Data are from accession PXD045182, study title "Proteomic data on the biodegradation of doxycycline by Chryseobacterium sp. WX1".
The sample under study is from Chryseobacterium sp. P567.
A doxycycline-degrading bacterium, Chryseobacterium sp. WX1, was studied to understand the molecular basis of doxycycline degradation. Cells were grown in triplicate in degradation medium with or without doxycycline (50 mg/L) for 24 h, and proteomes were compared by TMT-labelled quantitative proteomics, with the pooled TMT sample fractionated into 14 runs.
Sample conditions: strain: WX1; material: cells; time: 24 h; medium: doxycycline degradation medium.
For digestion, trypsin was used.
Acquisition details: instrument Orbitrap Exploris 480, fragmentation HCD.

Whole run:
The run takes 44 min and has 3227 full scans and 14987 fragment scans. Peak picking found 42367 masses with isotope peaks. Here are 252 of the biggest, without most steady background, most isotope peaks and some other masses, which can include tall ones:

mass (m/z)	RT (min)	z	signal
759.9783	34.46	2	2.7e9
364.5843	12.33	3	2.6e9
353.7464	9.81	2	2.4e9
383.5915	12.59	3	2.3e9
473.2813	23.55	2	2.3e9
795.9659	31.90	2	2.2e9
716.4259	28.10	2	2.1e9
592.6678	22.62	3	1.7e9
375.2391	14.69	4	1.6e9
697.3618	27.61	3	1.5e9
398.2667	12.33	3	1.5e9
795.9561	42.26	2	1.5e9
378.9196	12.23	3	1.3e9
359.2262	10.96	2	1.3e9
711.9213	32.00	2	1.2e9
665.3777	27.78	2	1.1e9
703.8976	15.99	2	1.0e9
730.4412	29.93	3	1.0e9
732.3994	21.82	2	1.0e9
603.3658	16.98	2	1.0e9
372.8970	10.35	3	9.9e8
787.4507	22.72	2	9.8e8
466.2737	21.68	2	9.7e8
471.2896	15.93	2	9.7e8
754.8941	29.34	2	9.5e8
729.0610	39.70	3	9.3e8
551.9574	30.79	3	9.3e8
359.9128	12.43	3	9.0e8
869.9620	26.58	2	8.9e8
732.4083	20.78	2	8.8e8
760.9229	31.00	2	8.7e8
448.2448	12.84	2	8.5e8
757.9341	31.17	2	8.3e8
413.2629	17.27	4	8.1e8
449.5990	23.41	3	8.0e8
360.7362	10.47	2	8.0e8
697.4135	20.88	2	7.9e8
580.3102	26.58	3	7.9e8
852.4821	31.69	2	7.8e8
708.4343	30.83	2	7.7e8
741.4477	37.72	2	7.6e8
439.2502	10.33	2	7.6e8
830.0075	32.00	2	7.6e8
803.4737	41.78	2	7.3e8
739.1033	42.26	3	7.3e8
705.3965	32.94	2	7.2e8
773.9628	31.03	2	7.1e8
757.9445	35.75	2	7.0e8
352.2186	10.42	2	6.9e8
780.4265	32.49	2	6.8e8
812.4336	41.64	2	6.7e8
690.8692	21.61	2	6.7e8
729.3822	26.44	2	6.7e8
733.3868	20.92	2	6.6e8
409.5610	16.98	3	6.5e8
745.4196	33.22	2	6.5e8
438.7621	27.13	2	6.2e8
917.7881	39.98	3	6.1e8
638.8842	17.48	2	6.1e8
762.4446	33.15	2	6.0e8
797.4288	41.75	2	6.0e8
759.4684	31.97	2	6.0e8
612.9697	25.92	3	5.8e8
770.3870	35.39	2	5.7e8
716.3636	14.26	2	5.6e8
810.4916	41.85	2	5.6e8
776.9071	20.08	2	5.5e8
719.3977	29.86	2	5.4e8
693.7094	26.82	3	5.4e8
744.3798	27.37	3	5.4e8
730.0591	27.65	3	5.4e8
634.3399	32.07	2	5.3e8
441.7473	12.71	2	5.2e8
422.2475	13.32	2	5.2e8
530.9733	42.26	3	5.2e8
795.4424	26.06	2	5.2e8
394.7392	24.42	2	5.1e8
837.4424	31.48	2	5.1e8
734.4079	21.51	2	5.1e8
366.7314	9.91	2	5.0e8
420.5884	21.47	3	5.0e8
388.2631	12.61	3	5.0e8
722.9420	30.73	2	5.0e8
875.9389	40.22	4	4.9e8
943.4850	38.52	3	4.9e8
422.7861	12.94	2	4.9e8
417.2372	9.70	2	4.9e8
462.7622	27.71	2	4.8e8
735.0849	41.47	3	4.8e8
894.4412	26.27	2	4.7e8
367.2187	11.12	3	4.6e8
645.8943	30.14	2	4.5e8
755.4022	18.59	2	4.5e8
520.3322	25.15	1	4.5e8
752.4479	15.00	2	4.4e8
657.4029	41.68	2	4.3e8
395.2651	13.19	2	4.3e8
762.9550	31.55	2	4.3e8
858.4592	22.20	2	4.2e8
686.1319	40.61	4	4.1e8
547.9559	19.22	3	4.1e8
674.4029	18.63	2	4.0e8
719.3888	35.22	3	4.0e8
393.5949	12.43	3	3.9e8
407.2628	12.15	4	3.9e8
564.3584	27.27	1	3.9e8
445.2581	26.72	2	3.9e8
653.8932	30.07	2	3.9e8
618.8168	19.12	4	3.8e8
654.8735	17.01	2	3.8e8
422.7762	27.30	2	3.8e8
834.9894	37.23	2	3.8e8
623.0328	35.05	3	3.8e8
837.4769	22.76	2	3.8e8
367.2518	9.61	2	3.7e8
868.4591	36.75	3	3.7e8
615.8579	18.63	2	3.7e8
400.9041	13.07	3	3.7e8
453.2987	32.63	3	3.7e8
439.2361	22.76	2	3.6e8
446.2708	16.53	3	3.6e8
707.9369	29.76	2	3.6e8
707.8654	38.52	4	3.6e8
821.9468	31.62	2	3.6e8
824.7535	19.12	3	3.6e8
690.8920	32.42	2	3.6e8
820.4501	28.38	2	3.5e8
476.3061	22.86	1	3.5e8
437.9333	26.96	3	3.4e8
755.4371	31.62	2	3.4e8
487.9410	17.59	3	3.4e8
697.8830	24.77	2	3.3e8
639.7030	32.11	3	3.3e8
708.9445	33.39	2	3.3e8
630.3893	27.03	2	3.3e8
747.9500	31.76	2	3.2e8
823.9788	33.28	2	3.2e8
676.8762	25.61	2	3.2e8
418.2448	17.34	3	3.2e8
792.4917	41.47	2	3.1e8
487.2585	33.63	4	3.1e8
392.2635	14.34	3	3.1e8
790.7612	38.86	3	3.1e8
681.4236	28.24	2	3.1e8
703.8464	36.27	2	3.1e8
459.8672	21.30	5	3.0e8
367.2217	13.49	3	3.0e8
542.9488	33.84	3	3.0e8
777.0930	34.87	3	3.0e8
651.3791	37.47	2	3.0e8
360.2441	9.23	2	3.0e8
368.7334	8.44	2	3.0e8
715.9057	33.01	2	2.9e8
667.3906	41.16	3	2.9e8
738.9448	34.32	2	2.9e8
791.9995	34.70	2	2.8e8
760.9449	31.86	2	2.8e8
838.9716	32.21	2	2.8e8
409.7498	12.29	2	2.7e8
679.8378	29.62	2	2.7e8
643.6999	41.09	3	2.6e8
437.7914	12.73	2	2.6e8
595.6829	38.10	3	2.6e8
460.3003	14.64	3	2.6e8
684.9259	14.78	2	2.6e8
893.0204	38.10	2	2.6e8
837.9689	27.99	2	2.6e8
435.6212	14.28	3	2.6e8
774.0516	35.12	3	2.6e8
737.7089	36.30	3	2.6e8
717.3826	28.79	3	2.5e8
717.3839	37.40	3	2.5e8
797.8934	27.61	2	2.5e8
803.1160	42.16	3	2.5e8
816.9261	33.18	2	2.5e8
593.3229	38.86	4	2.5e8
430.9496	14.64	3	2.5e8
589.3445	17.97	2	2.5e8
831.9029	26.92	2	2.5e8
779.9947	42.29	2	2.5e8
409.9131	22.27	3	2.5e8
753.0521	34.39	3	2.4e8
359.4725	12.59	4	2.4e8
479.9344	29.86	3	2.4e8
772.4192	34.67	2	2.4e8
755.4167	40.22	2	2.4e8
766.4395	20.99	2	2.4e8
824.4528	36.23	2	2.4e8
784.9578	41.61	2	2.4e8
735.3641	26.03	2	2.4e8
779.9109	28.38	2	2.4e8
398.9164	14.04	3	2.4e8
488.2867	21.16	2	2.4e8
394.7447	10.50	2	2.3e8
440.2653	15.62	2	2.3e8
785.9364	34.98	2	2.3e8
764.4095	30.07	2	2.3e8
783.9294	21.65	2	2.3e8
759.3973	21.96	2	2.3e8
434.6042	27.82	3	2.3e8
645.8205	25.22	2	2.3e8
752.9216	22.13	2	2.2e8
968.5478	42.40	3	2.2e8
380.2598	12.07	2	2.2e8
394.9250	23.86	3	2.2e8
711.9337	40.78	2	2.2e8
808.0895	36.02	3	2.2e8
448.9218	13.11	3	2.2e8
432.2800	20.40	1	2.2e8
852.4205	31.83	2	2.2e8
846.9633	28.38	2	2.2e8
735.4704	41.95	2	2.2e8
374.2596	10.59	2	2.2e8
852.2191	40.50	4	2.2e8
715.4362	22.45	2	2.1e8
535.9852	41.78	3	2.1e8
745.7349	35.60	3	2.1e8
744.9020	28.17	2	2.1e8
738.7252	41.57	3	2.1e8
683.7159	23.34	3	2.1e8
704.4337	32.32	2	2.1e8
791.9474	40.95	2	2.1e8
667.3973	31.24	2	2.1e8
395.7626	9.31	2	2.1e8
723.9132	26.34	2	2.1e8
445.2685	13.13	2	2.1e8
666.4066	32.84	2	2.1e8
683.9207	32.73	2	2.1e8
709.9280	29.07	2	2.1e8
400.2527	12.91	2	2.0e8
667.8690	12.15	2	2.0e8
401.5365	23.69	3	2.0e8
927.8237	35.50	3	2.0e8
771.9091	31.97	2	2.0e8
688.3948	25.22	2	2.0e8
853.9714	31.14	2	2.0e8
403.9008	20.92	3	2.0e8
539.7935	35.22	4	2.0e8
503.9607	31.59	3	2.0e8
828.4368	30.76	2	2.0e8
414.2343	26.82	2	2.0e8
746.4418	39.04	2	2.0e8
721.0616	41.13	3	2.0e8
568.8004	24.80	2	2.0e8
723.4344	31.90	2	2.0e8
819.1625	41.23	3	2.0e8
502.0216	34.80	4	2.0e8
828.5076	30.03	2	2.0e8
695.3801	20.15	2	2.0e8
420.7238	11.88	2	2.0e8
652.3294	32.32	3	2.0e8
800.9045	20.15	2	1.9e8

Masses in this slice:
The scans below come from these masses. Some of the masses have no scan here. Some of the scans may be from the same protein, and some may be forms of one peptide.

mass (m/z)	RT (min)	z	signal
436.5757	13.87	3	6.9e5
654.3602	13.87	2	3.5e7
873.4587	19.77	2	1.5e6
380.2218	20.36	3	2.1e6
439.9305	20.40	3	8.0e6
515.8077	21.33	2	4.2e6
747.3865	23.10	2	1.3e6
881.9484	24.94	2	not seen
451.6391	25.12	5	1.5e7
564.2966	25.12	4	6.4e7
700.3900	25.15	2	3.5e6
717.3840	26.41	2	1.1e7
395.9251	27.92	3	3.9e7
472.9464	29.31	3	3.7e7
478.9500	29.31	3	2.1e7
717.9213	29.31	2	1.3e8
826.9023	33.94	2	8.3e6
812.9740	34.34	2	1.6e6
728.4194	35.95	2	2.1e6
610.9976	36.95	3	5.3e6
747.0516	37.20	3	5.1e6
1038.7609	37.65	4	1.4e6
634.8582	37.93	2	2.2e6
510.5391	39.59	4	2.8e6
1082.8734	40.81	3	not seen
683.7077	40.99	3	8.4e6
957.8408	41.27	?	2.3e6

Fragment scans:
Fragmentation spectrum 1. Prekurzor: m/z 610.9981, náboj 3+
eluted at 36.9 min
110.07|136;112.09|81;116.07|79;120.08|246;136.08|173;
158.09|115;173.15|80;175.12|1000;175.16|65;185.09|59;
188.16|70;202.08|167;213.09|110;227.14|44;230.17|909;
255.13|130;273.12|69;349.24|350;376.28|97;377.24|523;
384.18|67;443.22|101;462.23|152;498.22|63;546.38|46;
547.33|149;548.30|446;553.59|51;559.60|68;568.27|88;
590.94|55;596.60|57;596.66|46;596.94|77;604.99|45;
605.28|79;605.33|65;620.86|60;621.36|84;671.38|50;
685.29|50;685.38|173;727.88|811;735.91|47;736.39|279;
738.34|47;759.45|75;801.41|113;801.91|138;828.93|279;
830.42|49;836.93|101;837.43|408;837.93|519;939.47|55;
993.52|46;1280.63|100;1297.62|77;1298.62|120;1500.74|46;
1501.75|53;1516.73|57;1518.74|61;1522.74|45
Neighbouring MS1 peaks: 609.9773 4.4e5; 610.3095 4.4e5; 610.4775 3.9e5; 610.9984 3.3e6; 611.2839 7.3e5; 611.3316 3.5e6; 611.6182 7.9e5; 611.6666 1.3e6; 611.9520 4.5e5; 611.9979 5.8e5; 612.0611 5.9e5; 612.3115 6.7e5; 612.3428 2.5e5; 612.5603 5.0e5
Ranked matches:
1. [TMT6plex]-FPFDK[TMT6plex]FETADR (0.99)
Source protein: Carbamoyl phosphate synthase large chain (carB, A0A411DKQ7, Chryseobacterium indologenes)
Fragment assignments: 112.09 imm R-NH3; 120.08 imm F; 158.09 y1-NH3; 175.12 y1; 230.17 whole tag; 273.12 y2-NH3; 349.24 a1; 377.24 b1; 462.23 y4; 547.33 b5++; 548.30 y7++; 604.99 prec-H2O+++; 605.33 prec-H2O+++ 13C; 620.86 b6++; 621.36 b3; 685.38 b7++; 727.88 y10++; 735.91 b8++; 736.39 b4; 738.34 y6; 828.93 b10++; 993.52 int. PFDK[TMT6plex]FE

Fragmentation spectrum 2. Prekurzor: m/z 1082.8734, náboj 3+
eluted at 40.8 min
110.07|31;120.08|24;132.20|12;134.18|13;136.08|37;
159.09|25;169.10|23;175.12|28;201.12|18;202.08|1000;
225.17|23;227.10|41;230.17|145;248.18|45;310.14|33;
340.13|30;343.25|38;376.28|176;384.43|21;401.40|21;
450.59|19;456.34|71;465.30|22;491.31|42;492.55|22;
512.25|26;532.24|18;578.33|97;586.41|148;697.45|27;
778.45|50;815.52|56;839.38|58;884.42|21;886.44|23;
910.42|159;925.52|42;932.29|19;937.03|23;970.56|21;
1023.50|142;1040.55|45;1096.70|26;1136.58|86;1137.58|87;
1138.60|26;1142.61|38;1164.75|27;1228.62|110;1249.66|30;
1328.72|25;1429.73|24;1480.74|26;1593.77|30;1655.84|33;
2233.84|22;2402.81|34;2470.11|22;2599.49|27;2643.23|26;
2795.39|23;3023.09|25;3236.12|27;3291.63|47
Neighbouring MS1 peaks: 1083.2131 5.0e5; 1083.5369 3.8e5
Ranked matches:
1. [TMT6plex]-EMGYEAIIINN[Deamidated]NPETVSTDFSISDK[TMT6plex] (0.30)
2. [TMT6plex]-EMGYEAIIINNN[Deamidated]PETVSTDFSISDK[TMT6plex] (0.30)
3. [TMT6plex]-EMGYEAIIIN[Deamidated]NNPETVSTDFSISDK[TMT6plex] (0.30)
Source protein: Carbamoyl phosphate synthase large chain (carB, A0A411DKQ7, Chryseobacterium indologenes)
Fragment assignments, assuming the first: 120.08 imm F; 136.08 imm Y; 230.17 whole tag; 376.28 y1; 491.31 y2; 578.33 y3; 778.45 y5; 839.38 b5; 910.42 b6; 925.52 y6; 1023.50 b7; 1040.55 y7; 1136.58 b8; 1137.58 b8 13C; 1228.62 y9; 1249.66 b9

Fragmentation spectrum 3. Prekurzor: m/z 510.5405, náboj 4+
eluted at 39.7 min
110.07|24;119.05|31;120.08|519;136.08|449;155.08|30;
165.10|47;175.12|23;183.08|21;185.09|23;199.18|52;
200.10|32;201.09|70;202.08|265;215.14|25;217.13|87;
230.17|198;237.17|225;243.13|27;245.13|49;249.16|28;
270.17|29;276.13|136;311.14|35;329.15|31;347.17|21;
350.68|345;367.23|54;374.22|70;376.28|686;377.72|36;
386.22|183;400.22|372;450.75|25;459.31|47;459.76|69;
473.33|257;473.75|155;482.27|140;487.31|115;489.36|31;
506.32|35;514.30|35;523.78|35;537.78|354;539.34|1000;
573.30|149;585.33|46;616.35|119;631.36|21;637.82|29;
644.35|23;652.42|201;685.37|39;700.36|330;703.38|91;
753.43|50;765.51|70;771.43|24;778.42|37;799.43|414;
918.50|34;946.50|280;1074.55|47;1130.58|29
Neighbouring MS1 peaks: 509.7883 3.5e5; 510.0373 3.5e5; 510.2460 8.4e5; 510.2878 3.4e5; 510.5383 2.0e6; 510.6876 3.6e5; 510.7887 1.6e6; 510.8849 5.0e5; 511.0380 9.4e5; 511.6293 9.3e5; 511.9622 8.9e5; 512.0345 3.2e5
Ranked matches:
1. [TMT6plex]-HFADVFQAELIYK[TMT6plex] (0.85)
2. [TMT6plex]-HFADVFQAELLYK[TMT6plex] (0.15)
I/L variants: identical fragment masses.
Source protein: Octanoyltransferase (lipB, A0A411DLQ5, Chryseobacterium indologenes)
Fragment assignments, assuming the first: 110.07 imm H; 120.08 imm F; 136.08 imm Y; 183.08 int. AE-H2O; 200.10 int. QA; 201.09 int. AE; 215.14 int. EL-CO; 230.17 whole tag; 243.13 int. EL; 270.17 y2++; 276.13 int. FQ; 311.14 int. QAE-H2O; 329.15 int. QAE; 347.17 int. FQA; 350.68 b4++; 367.23 b1; 376.28 y1; 400.22 b5++; 473.75 b6++; 514.30 b2; 537.78 b7++; 539.34 y2; 573.30 b8++; 585.33 b3; 637.82 b9++; 652.42 y3; 700.36 b4; 765.51 y4; 771.43 a5; 799.43 b5; 918.50 a6; 946.50 b6; 1074.55 b7

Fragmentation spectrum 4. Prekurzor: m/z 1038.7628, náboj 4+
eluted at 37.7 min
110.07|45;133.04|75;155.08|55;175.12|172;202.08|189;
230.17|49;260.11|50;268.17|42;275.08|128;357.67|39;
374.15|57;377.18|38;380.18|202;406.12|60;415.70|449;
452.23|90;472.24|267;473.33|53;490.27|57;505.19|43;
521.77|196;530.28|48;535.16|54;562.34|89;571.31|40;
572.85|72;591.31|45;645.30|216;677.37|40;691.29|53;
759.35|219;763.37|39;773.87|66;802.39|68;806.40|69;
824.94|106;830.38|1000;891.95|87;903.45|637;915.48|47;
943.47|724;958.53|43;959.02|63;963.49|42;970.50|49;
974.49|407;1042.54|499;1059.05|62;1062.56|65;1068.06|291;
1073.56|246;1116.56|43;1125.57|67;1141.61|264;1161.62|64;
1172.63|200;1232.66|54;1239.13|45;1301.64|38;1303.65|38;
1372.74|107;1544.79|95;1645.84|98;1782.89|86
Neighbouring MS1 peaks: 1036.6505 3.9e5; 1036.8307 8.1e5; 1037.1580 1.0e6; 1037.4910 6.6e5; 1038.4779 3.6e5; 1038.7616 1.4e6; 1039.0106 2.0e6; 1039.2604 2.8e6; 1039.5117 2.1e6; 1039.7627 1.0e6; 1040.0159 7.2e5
Ranked matches:
1. [TMT6plex]-DANDNAIVVC[Carbamidomethyl]NMENIDPVGVHTGDSIVVAPSQTLSDR (0.99)
Source protein: Carbamoyl phosphate synthase large chain (carB, A0A411DKQ7, Chryseobacterium indologenes)
Fragment assignments: 110.07 imm H; 133.04 imm C(cam); 175.12 y1; 230.17 whole tag; 260.11 int. VC[Carbamidomethyl]; 268.17 int. VAP; 275.08 int. C[Carbamidomethyl]N; 374.15 int. VC[Carbamidomethyl]N; 377.18 y3; 406.12 int. C[Carbamidomethyl]NM; 452.23 y8++; 490.27 int. PVGVH; 505.19 int. VC[Carbamidomethyl]NM; 530.28 b3; 535.16 int. C[Carbamidomethyl]NME; 591.31 y5; 645.30 b4; 759.35 b5; 802.39 a6; 806.40 y7; 830.38 b6; 891.95 y17++; 903.45 y8; 915.48 a7; 943.47 b7; 974.49 y9; 1042.54 b8; 1059.05 y21-H2O++; 1068.06 y21++; 1073.56 y10; 1116.56 y22-H2O++; 1125.57 y22++; 1141.61 b9; 1172.63 y11; 1239.13 y24++; 1301.64 b10; 1303.65 y25++; 1372.74 y13; 1544.79 y15; 1645.84 y16; 1782.89 y17

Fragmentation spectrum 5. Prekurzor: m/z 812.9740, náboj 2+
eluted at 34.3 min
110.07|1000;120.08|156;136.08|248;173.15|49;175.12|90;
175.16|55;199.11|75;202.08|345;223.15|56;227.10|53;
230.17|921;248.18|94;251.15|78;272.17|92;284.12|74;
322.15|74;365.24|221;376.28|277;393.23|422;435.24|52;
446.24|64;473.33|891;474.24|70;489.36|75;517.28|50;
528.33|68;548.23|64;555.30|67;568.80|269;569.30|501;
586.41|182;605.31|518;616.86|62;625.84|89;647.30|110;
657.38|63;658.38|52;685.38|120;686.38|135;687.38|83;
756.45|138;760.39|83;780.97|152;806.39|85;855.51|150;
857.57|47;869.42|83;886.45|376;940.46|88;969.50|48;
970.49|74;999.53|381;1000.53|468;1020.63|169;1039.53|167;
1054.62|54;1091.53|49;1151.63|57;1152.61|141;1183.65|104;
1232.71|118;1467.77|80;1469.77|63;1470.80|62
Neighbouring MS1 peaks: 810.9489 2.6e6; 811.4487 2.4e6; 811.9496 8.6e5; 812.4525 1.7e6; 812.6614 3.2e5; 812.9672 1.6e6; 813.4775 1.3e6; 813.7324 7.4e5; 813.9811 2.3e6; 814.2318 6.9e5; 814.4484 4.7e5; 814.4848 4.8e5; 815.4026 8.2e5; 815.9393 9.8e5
Ranked matches:
1. [TMT6plex]-YPN[Deamidated]YTAVIPK[TMT6plex] (0.98)
Source protein: Beta sliding clamp (dnaN, A0A1Z3W2L5, Chryseobacterium indologenes)
Fragment assignments: 136.08 imm Y; 230.17 whole tag; 365.24 a1; 376.28 y1; 393.23 b1; 473.33 y2; 548.23 int. PN[Deamidated]YTA; 586.41 y3; 605.31 b3; 616.86 y9++; 647.30 int. PN[Deamidated]YTAV; 857.57 y6; 869.42 b5; 940.46 b6; 1020.63 y7; 1039.53 b7; 1152.61 b8; 1232.71 y9

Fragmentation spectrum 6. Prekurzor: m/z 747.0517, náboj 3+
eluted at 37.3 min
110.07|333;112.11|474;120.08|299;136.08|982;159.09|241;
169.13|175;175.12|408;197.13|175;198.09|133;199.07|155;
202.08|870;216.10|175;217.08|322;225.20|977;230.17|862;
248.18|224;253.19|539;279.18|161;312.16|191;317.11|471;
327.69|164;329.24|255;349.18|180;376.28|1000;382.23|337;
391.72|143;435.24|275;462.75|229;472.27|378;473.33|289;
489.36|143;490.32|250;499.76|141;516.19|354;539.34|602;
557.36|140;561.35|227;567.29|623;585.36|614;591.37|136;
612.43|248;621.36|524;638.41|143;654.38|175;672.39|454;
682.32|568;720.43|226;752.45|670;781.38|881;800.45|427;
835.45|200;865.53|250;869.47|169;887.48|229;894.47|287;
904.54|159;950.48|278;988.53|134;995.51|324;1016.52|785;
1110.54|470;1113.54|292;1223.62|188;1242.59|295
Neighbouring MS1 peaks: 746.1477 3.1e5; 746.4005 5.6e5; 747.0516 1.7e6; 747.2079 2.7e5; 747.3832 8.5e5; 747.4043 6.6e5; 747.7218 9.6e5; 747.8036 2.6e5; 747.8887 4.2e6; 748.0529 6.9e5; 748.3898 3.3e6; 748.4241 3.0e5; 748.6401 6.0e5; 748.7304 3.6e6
Ranked matches:
1. [TMT6plex]-QNISQSEIDTLVDYTQR (0.99)
Source protein: Carbamoyl phosphate synthase large chain (carB, A0A411DKQ7, Chryseobacterium indologenes)
Fragment assignments: 136.08 imm Y; 175.12 y1; 230.17 whole tag; 472.27 b2; 557.36 a3; 567.29 y4; 585.36 b3; 654.38 b4-H2O; 672.39 b4; 682.32 y5; 781.38 y6; 800.45 b5; 869.47 b6-H2O; 887.48 b6; 894.47 y7; 988.53 a7; 995.51 y8; 1016.52 b7; 1110.54 y9; 1223.62 y10

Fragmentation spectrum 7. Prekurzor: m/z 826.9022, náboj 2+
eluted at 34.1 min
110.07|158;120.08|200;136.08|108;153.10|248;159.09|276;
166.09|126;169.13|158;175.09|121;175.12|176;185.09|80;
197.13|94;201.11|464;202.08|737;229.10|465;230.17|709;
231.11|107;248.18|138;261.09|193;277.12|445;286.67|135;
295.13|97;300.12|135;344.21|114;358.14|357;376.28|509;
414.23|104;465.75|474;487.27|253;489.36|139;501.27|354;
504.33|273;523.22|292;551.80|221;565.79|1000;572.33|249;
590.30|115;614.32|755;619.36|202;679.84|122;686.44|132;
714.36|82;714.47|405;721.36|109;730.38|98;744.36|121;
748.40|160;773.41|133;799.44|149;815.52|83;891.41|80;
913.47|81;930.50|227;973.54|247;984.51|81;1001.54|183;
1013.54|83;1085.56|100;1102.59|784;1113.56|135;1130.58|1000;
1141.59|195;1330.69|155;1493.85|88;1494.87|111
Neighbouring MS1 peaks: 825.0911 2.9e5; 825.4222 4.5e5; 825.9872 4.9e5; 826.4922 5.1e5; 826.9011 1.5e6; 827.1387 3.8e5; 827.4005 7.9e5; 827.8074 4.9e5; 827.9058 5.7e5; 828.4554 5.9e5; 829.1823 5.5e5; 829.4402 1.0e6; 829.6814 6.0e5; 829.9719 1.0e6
Ranked matches:
1. [TMT6plex]-RADLMNAEPMEF (0.99)
Source protein: Beta sliding clamp (dnaN, A0A1Z3W2L5, Chryseobacterium indologenes)
Fragment assignments: 120.08 imm F; 166.09 y1; 230.17 whole tag; 277.12 y2-H2O; 295.13 y2; 358.14 int. EPM; 465.75 b6++; 501.27 b7++; 523.22 y4; 565.79 b8++; 572.33 b3; 614.32 b9++; 679.84 b10++; 744.36 b11++; 799.44 b5-NH3; 913.47 b6-NH3; 930.50 b6; 973.54 a7; 984.51 b7-NH3; 1001.54 b7; 1102.59 a8; 1113.56 b8-NH3; 1130.58 b8

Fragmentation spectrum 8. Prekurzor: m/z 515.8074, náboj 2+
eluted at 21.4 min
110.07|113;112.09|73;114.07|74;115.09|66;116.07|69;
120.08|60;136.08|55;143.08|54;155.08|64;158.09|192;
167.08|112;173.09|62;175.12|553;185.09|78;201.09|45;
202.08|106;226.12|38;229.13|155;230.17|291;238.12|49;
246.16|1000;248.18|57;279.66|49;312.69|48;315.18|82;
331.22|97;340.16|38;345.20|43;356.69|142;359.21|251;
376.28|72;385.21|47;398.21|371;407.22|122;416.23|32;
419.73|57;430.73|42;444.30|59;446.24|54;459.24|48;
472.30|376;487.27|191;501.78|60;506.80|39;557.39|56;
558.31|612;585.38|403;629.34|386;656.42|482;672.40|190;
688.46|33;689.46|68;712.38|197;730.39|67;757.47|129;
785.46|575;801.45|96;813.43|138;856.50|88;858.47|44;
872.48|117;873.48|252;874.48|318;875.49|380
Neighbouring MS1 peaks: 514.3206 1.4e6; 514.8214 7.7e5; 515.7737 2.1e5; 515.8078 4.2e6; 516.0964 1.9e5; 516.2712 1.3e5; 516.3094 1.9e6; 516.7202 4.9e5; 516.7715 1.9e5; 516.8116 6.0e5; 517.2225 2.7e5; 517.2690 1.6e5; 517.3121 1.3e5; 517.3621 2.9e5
Ranked matches:
1. [TMT6plex]-ELIAEAR (0.95)
Source protein: Endonuclease (AOB46_01030, A0A0N1KUS9, Chryseobacterium indologenes)
Fragment assignments: 112.09 imm R-NH3; 158.09 y1-NH3; 173.09 int. AE-CO; 175.12 y1; 201.09 int. AE; 229.13 y2-NH3; 230.17 whole tag; 246.16 y2; 331.22 a1; 359.21 b1; 385.21 int. IAEA; 444.30 a2; 446.24 y4; 472.30 b2; 506.80 prec-H2O++; 557.39 a3; 585.38 b3; 656.42 b4; 672.40 y6; 757.47 a5; 785.46 b5; 856.50 b6

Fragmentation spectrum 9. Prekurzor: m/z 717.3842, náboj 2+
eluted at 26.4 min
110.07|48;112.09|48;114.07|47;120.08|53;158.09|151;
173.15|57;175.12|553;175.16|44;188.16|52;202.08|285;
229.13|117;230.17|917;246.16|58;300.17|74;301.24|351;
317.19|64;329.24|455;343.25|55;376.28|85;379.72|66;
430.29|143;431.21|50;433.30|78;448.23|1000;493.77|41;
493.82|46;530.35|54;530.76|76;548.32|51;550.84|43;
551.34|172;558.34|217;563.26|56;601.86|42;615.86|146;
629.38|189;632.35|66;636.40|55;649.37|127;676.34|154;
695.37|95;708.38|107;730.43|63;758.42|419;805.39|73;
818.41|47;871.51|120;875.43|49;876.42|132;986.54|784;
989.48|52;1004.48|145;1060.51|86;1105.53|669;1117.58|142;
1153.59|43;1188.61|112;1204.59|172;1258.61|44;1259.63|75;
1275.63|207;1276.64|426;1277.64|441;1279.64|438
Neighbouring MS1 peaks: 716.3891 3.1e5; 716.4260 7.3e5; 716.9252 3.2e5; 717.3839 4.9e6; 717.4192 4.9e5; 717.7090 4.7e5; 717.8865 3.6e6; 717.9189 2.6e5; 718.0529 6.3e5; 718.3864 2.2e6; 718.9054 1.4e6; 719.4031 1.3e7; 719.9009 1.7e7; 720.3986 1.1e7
Ranked matches:
1. [TMT6plex]-VTQAEIDMAAR (0.99)
Source protein: Periplasmic beta-glucosidase (bglX, A0A411DIK0, Chryseobacterium indologenes)
Fragment assignments: 112.09 imm R-NH3; 158.09 y1-NH3; 175.12 y1; 229.13 y2-NH3; 230.17 whole tag; 246.16 y2; 300.17 y3-NH3; 301.24 a1; 317.19 y3; 329.24 b1; 430.29 b2; 431.21 y4-NH3; 448.23 y4; 530.35 a3; 558.34 b3; 563.26 y5; 629.38 b4; 676.34 y6; 708.38 prec-H2O++; 730.43 a5; 758.42 b5; 805.39 y7; 871.51 b6; 876.42 y8; 986.54 b7; 1004.48 y9; 1105.53 y10; 1117.58 b8; 1188.61 b9

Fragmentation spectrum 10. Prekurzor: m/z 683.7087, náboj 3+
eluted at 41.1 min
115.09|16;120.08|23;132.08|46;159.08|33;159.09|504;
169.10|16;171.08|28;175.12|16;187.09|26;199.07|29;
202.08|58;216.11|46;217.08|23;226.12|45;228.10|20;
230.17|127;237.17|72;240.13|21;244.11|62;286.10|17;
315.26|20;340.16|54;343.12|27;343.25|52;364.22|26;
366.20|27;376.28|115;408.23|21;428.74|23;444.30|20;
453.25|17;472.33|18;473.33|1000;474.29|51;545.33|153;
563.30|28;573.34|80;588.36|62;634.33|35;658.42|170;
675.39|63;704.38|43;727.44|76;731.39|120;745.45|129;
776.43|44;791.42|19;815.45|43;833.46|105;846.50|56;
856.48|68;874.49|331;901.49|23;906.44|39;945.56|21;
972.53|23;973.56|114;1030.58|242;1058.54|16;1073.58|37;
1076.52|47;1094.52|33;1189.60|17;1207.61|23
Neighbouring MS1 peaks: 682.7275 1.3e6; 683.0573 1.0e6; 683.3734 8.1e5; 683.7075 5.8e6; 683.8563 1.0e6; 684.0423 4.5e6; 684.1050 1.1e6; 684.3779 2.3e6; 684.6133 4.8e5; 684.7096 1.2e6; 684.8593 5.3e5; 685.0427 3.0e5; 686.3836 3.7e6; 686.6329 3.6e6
Ranked matches:
1. [TMT6plex]-LMALSEVGWGTSDPK[TMT6plex] (0.99)
Source protein: beta-N-acetylhexosaminidase (AOB46_04955, A0A0N0IXG4, Chryseobacterium indologenes)
Fragment assignments: 159.08 int. GT; 159.09 imm W; 199.07 int. SE-H2O; 216.11 int. GW-CO; 217.08 int. SE; 230.17 whole tag; 237.17 y2++; 244.11 int. GW; 315.26 a1; 343.25 b1; 376.28 y1; 408.23 y6-H2O++; 473.33 y2; 474.29 b2; 545.33 b3; 588.36 y3; 658.42 b4; 675.39 y4; 727.44 b5-H2O; 745.45 b5; 776.43 y5; 815.45 y6-H2O; 833.46 y6; 846.50 a6; 856.48 b6-H2O; 874.49 b6; 945.56 a7; 973.56 b7; 1030.58 b8; 1058.54 y8-H2O

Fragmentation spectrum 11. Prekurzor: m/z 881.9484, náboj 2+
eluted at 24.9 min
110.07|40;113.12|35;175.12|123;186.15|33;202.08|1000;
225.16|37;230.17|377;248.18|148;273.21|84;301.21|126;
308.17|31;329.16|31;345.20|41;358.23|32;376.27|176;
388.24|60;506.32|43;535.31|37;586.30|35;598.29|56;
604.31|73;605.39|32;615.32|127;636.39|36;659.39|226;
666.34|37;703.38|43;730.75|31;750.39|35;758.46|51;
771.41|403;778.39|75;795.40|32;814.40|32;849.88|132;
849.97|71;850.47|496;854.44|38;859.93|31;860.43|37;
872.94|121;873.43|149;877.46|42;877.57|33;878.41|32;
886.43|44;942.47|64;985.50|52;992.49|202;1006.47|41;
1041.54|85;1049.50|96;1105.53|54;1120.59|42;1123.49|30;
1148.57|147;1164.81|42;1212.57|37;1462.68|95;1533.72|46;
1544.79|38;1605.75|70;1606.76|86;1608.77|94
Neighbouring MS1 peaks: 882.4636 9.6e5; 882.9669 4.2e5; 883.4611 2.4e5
Ranked matches:
1. [TMT6plex]-ASFNEVDGVPATGNR (0.99)
Source protein: Periplasmic beta-glucosidase (bglX, A0A411DIK0, Chryseobacterium indologenes)
Fragment assignments: 175.12 y1; 230.17 whole tag; 273.21 a1; 301.21 b1; 329.16 y3-NH3; 388.24 b2; 535.31 b3; 598.29 y6-NH3; 615.32 y6; 750.39 a5; 771.41 y8; 778.39 b5; 860.43 b6-NH3; 872.94 prec-H2O++; 873.43 prec-NH3++; 877.46 b6; 886.43 y9; 985.50 y10; 992.49 b7; 1049.50 b8; 1120.59 a9; 1148.57 b9; 1462.68 y14

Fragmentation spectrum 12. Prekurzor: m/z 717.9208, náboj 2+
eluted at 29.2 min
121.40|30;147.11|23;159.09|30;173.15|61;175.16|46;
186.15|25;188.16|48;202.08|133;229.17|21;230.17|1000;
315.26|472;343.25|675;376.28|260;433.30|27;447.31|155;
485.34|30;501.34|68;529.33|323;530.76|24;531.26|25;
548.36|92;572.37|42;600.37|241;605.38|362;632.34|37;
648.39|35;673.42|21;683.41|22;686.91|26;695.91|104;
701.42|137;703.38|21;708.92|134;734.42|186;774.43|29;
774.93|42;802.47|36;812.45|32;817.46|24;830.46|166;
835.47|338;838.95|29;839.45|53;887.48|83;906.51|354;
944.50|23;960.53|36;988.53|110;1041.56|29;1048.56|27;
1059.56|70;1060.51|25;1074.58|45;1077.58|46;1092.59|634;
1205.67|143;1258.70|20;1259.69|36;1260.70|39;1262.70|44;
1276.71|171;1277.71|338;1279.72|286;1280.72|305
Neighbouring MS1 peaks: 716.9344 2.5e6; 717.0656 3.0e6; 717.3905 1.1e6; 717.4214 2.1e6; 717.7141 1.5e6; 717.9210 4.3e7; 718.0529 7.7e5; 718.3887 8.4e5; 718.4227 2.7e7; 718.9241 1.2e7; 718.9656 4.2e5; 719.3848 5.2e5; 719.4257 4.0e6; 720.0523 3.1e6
Ranked matches:
1. [TMT6plex]-IWATEGTAK[TMT6plex] (0.99)
Source protein: Carbamoyl phosphate synthase large chain (carB, A0A411DKQ7, Chryseobacterium indologenes)
Fragment assignments: 159.09 imm W; 230.17 whole tag; 315.26 a1; 343.25 b1; 376.28 y1; 447.31 y2; 501.34 a2; 529.33 b2; 548.36 y3; 572.37 a3; 600.37 b3; 605.38 y4; 673.42 a4; 683.41 b4-H2O; 701.42 b4; 708.92 prec-H2O++; 734.42 y5; 802.47 a5; 812.45 b5-H2O; 817.46 y6-H2O; 830.46 b5; 835.47 y6; 887.48 b6; 906.51 y7; 960.53 a7; 988.53 b7; 1041.56 b8-H2O; 1059.56 b8; 1074.58 y8-H2O; 1092.59 y8

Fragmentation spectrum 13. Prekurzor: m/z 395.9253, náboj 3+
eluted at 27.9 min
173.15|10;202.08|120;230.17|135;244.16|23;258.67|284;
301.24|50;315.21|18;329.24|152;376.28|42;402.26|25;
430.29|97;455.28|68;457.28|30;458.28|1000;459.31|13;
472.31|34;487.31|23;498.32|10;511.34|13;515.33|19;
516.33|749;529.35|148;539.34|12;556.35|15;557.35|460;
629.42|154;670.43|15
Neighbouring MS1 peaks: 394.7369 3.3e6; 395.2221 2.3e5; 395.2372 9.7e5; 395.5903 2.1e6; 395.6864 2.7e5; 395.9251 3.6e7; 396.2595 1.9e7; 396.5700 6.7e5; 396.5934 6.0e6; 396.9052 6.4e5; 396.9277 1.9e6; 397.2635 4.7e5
Ranked matches:
1. [TMT6plex]-VEVLGT[Dehydrated]K[TMT6plex] (0.90)
Source protein: Carbamoyl phosphate synthase large chain (carB, A0A411DKQ7, Chryseobacterium indologenes)
Fragment assignments: 230.17 whole tag; 258.67 y3++; 301.24 a1; 315.21 y4++; 329.24 b1; 376.28 y1; 430.29 a2; 458.28 b2; 459.31 y2; 498.32 y3-H2O; 516.33 y3; 529.35 a3; 539.34 b3-H2O; 557.35 b3; 629.42 y4; 670.43 b4

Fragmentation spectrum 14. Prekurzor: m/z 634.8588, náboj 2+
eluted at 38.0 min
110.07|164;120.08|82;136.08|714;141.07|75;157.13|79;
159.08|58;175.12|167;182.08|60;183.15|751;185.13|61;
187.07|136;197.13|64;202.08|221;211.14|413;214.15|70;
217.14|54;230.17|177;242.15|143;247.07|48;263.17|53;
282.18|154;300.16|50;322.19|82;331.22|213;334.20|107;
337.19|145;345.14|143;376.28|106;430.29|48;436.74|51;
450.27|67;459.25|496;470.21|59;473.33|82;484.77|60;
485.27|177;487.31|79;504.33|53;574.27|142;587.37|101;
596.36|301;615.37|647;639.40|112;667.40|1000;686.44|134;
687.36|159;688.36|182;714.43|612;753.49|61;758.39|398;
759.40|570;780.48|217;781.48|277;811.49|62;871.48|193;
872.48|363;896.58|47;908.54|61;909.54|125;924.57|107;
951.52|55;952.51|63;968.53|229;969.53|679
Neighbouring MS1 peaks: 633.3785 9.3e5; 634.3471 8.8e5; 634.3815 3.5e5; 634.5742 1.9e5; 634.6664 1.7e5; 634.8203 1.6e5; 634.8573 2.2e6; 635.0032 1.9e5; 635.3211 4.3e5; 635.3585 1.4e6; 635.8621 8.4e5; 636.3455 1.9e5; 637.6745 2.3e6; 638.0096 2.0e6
Ranked matches:
1. [TMT6plex]-SLGQVPIYY (0.99)
Source protein: Periplasmic beta-glucosidase (bglX, A0A411DIK0, Chryseobacterium indologenes)
Fragment assignments: 136.08 imm Y; 182.08 y1; 230.17 whole tag; 345.14 y2; 430.29 b2; 487.31 b3; 587.37 a4; 615.37 b4; 686.44 a5; 714.43 b5; 811.49 b6; 896.58 a7; 924.57 b7; 952.51 y8

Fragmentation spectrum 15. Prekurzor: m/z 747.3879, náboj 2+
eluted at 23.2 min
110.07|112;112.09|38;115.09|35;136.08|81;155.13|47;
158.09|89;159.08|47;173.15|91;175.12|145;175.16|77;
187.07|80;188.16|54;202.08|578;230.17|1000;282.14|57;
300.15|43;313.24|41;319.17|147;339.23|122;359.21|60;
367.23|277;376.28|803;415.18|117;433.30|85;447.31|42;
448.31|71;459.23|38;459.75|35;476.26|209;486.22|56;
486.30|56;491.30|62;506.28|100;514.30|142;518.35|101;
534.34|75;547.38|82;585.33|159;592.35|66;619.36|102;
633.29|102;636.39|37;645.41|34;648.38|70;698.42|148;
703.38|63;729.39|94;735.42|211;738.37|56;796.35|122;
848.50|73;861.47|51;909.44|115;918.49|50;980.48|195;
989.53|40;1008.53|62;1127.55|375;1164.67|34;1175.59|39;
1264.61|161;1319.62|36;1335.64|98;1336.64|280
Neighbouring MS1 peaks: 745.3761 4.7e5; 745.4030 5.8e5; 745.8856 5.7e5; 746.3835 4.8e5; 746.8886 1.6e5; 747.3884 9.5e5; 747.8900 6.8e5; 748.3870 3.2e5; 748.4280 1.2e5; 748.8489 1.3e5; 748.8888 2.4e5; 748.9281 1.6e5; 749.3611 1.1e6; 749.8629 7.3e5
Ranked matches:
1. [TMT6plex]-HFALYGAGESGR (0.99)
Source protein: Periplasmic beta-glucosidase (bglX, A0A411DIK0, Chryseobacterium indologenes)
Fragment assignments: 110.07 imm H; 112.09 imm R-NH3; 136.08 imm Y; 158.09 y1-NH3; 175.12 y1; 230.17 whole tag; 319.17 y3; 339.23 a1; 367.23 b1; 459.75 b6++; 486.30 a2; 514.30 b2; 585.33 b3; 633.29 y7; 698.42 b4; 738.37 prec-H2O++; 796.35 y8; 861.47 b5; 909.44 y9; 918.49 b6; 980.48 y10; 989.53 b7; 1127.55 y11; 1175.59 b9

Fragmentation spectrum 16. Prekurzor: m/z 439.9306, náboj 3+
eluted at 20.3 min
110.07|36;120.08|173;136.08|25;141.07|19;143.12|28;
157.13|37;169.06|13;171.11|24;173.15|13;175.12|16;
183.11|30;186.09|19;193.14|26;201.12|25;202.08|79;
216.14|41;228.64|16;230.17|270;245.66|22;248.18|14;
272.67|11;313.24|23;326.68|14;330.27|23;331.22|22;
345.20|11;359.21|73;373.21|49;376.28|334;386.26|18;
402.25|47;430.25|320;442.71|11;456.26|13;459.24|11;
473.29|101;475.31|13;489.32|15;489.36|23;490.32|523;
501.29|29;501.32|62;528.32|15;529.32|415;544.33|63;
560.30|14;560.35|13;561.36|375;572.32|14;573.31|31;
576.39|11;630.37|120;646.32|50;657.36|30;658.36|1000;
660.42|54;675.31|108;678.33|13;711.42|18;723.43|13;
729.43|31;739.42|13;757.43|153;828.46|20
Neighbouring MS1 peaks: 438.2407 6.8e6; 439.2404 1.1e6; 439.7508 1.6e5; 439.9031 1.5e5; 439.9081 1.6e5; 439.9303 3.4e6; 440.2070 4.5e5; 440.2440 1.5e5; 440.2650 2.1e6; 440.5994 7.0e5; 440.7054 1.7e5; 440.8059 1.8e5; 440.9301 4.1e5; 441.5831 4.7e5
Ranked matches:
1. [TMT6plex]-EAVEVANK[TMT6plex] (0.98)
Source protein: Periplasmic beta-glucosidase (bglX, A0A411DIK0, Chryseobacterium indologenes)
Fragment assignments: 143.12 int. AV-CO; 171.11 int. AV; 186.09 int. AN; 230.17 whole tag; 245.66 y2++; 272.67 y3-NH3++; 331.22 a1; 359.21 b1; 376.28 y1; 402.25 a2; 430.25 b2; 473.29 y2-NH3; 490.32 y2; 501.32 a3; 529.32 b3; 544.33 y3-NH3; 561.36 y3; 630.37 a4; 658.36 b4; 660.42 y4; 729.43 a5; 739.42 b5-H2O; 757.43 b5; 828.46 b6

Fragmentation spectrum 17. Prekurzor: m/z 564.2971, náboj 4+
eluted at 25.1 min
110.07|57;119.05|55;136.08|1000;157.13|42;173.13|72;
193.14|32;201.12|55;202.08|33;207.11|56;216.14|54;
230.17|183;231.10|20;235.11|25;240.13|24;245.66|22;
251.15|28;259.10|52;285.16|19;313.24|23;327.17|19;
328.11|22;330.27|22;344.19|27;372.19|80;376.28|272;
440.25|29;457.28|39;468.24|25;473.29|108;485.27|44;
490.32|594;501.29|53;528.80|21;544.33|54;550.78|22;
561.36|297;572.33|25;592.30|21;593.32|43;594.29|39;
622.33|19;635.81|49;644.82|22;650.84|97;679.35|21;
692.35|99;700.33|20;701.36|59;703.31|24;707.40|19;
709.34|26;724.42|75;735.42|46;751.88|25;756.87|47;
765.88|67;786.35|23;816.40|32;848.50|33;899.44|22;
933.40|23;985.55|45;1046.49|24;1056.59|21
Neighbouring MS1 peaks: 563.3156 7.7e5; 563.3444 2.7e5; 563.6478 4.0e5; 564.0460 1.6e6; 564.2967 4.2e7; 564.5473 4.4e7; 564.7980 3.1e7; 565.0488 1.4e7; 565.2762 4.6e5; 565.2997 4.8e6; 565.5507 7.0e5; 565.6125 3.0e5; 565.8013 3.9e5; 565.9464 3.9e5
Ranked matches:
1. LSGNILHLHAEDTEYANK[TMT6plex] (0.99)
Source protein: Beta sliding clamp (dnaN, A0A1Z3W2L5, Chryseobacterium indologenes)
Fragment assignments: 110.07 imm H; 136.08 imm Y; 173.13 a2; 201.12 b2; 207.11 int. YA-CO; 230.17 whole tag; 231.10 int. TE; 235.11 int. YA; 240.13 b3-H2O; 245.66 y2++; 251.15 int. LH; 259.10 int. SGN; 285.16 int. GNI; 344.19 a4; 372.19 b4; 376.28 y1; 457.28 a5; 468.24 b5-NH3; 473.29 y2-NH3; 485.27 b5; 490.32 y2; 528.80 b10++; 544.33 y3-NH3; 561.36 y3; 593.32 b11++; 650.84 b12++; 692.35 b13-H2O++; 701.36 b13++; 724.42 y4; 735.42 b7; 756.87 b14-H2O++; 765.88 b14++; 848.50 b8; 985.55 b9; 1056.59 b10

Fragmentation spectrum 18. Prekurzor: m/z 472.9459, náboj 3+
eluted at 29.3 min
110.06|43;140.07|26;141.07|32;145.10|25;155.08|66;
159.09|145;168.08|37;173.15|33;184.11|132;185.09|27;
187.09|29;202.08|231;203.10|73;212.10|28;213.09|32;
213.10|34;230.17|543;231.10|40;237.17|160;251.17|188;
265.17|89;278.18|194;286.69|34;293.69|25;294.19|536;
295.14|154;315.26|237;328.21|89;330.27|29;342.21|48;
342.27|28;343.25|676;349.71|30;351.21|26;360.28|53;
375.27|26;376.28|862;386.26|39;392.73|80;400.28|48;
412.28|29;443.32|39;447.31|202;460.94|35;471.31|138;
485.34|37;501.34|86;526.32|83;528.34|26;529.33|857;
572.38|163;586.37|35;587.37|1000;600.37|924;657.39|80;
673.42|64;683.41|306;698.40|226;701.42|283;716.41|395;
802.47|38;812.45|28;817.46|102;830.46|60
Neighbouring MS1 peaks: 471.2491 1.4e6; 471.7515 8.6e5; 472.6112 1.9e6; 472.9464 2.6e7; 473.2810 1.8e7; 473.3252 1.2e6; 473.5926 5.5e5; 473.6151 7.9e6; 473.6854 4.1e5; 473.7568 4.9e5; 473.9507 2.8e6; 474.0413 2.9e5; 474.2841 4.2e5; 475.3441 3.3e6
Compared with scan 12, this peptide measures about 18.01 Da lighter. The peaks in common include scan 12's b1, b2, b3, b4, b5, y1 and y2. Shifted by that mass: scan 12's y4 to 587.37, y5 to 716.41, y6 to 817.46.
Ranked matches:
1. [TMT6plex]-IWATEGT[Dehydrated]AK[TMT6plex] (0.90)
Source protein: Carbamoyl phosphate synthase large chain (carB, A0A411DKQ7, Chryseobacterium indologenes)
Fragment assignments: 141.07 int. GT[Dehydrated]; 155.08 int. T[Dehydrated]A; 159.09 imm W; 203.10 int. TE-CO; 212.10 int. GT[Dehydrated]A; 213.09 int. TE-H2O; 230.17 whole tag; 231.10 int. TE; 294.19 y4++; 315.26 a1; 343.25 b1; 349.71 y5-H2O++; 376.28 y1; 447.31 y2; 501.34 a2; 529.33 b2; 572.38 a3; 587.37 y4; 600.37 b3; 673.42 a4; 683.41 b4-H2O; 698.40 y5-H2O; 701.42 b4; 716.41 y5; 802.47 a5; 812.45 b5-H2O; 817.46 y6; 830.46 b5

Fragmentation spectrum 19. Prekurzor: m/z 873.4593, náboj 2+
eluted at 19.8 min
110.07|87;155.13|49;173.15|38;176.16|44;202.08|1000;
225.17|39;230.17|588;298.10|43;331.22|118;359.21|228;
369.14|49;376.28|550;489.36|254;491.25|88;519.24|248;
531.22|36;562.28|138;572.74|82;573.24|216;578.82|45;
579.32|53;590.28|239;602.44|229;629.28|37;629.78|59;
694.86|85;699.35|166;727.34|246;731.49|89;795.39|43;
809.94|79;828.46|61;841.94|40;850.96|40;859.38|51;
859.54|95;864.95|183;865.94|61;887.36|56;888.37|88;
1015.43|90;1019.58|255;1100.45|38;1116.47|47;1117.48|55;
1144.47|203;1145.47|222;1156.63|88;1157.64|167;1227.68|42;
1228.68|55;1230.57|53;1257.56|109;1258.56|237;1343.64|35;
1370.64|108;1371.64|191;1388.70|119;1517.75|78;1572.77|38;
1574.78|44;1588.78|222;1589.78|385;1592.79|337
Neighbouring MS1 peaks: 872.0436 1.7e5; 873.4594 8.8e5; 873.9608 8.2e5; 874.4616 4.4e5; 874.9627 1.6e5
Ranked matches:
1. [TMT6plex]-EC[Carbamidomethyl]AHC[Carbamidomethyl]QELIK[TMT6plex] (0.99)
Source protein: beta-N-acetylhexosaminidase (AOB46_04955, A0A0N0IXG4, Chryseobacterium indologenes)
Fragment assignments: 110.07 imm H; 230.17 whole tag; 298.10 int. HC[Carbamidomethyl]; 331.22 a1; 359.21 b1; 369.14 int. C[Carbamidomethyl]AH; 376.28 y1; 489.36 y2; 491.25 a2; 519.24 b2; 531.22 int. C[Carbamidomethyl]QEL; 562.28 a3; 572.74 b7++; 578.82 y7++; 579.32 y7++ 13C; 590.28 b3; 602.44 y3; 629.28 b8++; 699.35 a4; 727.34 b4; 731.49 y4; 859.54 y5; 864.95 prec-NH3++; 1015.43 b6; 1019.58 y6; 1144.47 b7; 1145.47 b7 13C; 1156.63 y7; 1227.68 y8; 1228.68 y8 13C; 1257.56 b8; 1370.64 b9

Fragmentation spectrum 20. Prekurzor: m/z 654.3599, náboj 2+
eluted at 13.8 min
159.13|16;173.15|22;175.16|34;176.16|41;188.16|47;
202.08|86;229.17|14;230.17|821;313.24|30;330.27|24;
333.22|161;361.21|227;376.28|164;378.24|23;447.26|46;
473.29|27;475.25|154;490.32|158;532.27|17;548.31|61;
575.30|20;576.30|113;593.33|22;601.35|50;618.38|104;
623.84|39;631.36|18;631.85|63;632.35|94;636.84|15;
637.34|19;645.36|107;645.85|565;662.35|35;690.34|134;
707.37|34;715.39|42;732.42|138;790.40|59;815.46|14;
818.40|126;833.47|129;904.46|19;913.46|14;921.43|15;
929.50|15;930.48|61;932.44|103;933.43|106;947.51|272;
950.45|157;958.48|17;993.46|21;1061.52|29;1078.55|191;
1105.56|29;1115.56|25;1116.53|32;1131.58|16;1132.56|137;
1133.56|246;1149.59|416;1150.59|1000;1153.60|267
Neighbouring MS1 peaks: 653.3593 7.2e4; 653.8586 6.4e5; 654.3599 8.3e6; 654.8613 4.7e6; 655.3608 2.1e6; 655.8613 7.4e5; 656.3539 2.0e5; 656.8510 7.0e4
Ranked matches:
1. [TMT6plex]-MNTNQNK[TMT6plex] (0.99)
Source protein: Octanoyltransferase (lipB, A0A411DLQ5, Chryseobacterium indologenes)
Fragment assignments: 230.17 whole tag; 333.22 a1; 361.21 b1; 376.28 y1; 447.26 a2; 473.29 y2-NH3; 475.25 b2; 490.32 y2; 548.31 a3; 576.30 b3; 601.35 y3-NH3; 618.38 y3; 645.36 prec-H2O++; 645.85 prec-NH3++; 662.35 a4; 690.34 b4; 715.39 y4-NH3; 732.42 y4; 790.40 a5; 815.46 y5-H2O; 818.40 b5; 833.47 y5; 904.46 a6; 929.50 y6-H2O; 930.48 y6-NH3; 932.44 b6; 947.51 y6

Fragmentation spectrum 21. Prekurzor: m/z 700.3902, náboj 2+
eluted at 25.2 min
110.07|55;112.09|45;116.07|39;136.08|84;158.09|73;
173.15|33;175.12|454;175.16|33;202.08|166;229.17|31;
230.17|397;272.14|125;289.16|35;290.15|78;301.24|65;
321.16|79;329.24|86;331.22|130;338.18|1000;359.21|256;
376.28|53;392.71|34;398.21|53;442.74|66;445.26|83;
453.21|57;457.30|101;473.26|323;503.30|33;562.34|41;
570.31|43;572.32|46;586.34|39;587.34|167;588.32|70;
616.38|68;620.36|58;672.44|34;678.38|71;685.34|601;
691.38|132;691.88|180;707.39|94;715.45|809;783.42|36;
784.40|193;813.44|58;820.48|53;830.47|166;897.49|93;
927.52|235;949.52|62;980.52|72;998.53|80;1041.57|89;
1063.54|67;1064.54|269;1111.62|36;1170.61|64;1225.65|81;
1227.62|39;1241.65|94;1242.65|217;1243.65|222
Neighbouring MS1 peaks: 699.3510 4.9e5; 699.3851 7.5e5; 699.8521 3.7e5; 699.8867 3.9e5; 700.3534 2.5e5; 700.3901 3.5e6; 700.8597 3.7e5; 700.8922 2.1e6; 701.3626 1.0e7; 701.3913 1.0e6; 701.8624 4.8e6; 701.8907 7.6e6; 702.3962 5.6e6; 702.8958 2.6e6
Ranked matches:
1. [TMT6plex]-ENPN[Deamidated]VLTINR (0.99)
Source protein: Beta sliding clamp (dnaN, A0A1Z3W2L5, Chryseobacterium indologenes)
Fragment assignments: 112.09 imm R-NH3; 158.09 y1-NH3; 175.12 y1; 230.17 whole tag; 272.14 y2-NH3; 289.16 y2; 331.22 a1; 359.21 b1; 445.26 a2; 473.26 b2; 503.30 y4; 570.31 b3; 616.38 y5; 685.34 b4; 691.38 prec-H2O++; 691.88 prec-NH3++; 715.45 y6; 784.40 b5; 813.44 y7-NH3; 830.47 y7; 897.49 b6; 927.52 y8; 980.52 b7-H2O; 998.53 b7; 1041.57 y9; 1111.62 b8; 1225.65 b9

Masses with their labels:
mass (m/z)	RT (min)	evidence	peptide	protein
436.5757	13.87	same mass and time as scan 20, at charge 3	[TMT6plex]-MNTNQNK[TMT6plex]	lipB
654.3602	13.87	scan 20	[TMT6plex]-MNTNQNK[TMT6plex]	lipB
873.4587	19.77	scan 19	[TMT6plex]-EC[Carbamidomethyl]AHC[Carbamidomethyl]QELIK[TMT6plex]	beta-N-acetylhexosaminidase (A0A0N0IXG4)
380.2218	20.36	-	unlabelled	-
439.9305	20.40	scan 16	[TMT6plex]-EAVEVANK[TMT6plex]	bglX
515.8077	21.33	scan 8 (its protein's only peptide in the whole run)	[TMT6plex]-ELIAEAR	Endonuclease (A0A0N1KUS9) (rests on one peptide)
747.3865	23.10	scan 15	[TMT6plex]-HFALYGAGESGR	bglX
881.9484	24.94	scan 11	[TMT6plex]-ASFNEVDGVPATGNR	bglX
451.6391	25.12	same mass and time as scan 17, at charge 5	LSGNILHLHAEDTEYANK[TMT6plex]	dnaN
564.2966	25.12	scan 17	LSGNILHLHAEDTEYANK[TMT6plex]	dnaN
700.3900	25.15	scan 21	[TMT6plex]-ENPN[Deamidated]VLTINR	dnaN
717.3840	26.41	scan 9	[TMT6plex]-VTQAEIDMAAR	bglX
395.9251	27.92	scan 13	[TMT6plex]-VEVLGT[Dehydrated]K[TMT6plex]	carB
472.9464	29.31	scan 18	[TMT6plex]-IWATEGT[Dehydrated]AK[TMT6plex]	carB
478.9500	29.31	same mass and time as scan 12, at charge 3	[TMT6plex]-IWATEGTAK[TMT6plex]	carB
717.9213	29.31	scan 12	[TMT6plex]-IWATEGTAK[TMT6plex]	carB
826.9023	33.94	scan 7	[TMT6plex]-RADLMNAEPMEF	dnaN
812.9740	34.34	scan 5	[TMT6plex]-YPN[Deamidated]YTAVIPK[TMT6plex]	dnaN
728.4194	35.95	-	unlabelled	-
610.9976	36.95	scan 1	[TMT6plex]-FPFDK[TMT6plex]FETADR	carB
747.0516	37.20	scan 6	[TMT6plex]-QNISQSEIDTLVDYTQR	carB
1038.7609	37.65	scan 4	[TMT6plex]-DANDNAIVVC[Carbamidomethyl]NMENIDPVGVHTGDSIVVAPSQTLSDR	carB
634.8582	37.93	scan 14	[TMT6plex]-SLGQVPIYY	bglX
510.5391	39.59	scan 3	[TMT6plex]-HFADVFQAELIYK[TMT6plex]	lipB
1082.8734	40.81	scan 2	[TMT6plex]-EMGYEAIIINN[Deamidated]NPETVSTDFSISDK[TMT6plex] (uncertain)	carB
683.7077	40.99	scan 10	[TMT6plex]-LMALSEVGWGTSDPK[TMT6plex]	beta-N-acetylhexosaminidase (A0A0N0IXG4)
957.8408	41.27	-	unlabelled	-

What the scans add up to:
- Scans 1, 2, 4, 6, 12, 13 and 18: 6 peptides of Carbamoyl phosphate synthase large chain (carB, A0A411DKQ7, Chryseobacterium indologenes). These scans cover residues 112-118, 222-258, 359-369, 584-608, 791-807 and 965-973 of its 1059 residues.
- Scans 3 and 20: 2 peptides of Octanoyltransferase (lipB, A0A411DLQ5, Chryseobacterium indologenes). These scans cover residues 1-7 and 230-242 of its 242 residues.
- Scans 5, 7, 17 and 21: 4 peptides of Beta sliding clamp (dnaN, A0A1Z3W2L5, Chryseobacterium indologenes). These scans cover residues 186-197, 245-264 and 289-306 of its 376 residues.
- Scans 9, 11, 14, 15 and 16: 5 peptides of Periplasmic beta-glucosidase (bglX, A0A411DIK0, Chryseobacterium indologenes). These scans cover residues 217-228, 261-275, 344-354, 498-505 and 606-614 of its 775 residues.
- Scans 10 and 19: 2 peptides of beta-N-acetylhexosaminidase (AOB46_04955, A0A0N0IXG4, Chryseobacterium indologenes). These scans cover residues 332-341 and 483-497 of its 754 residues.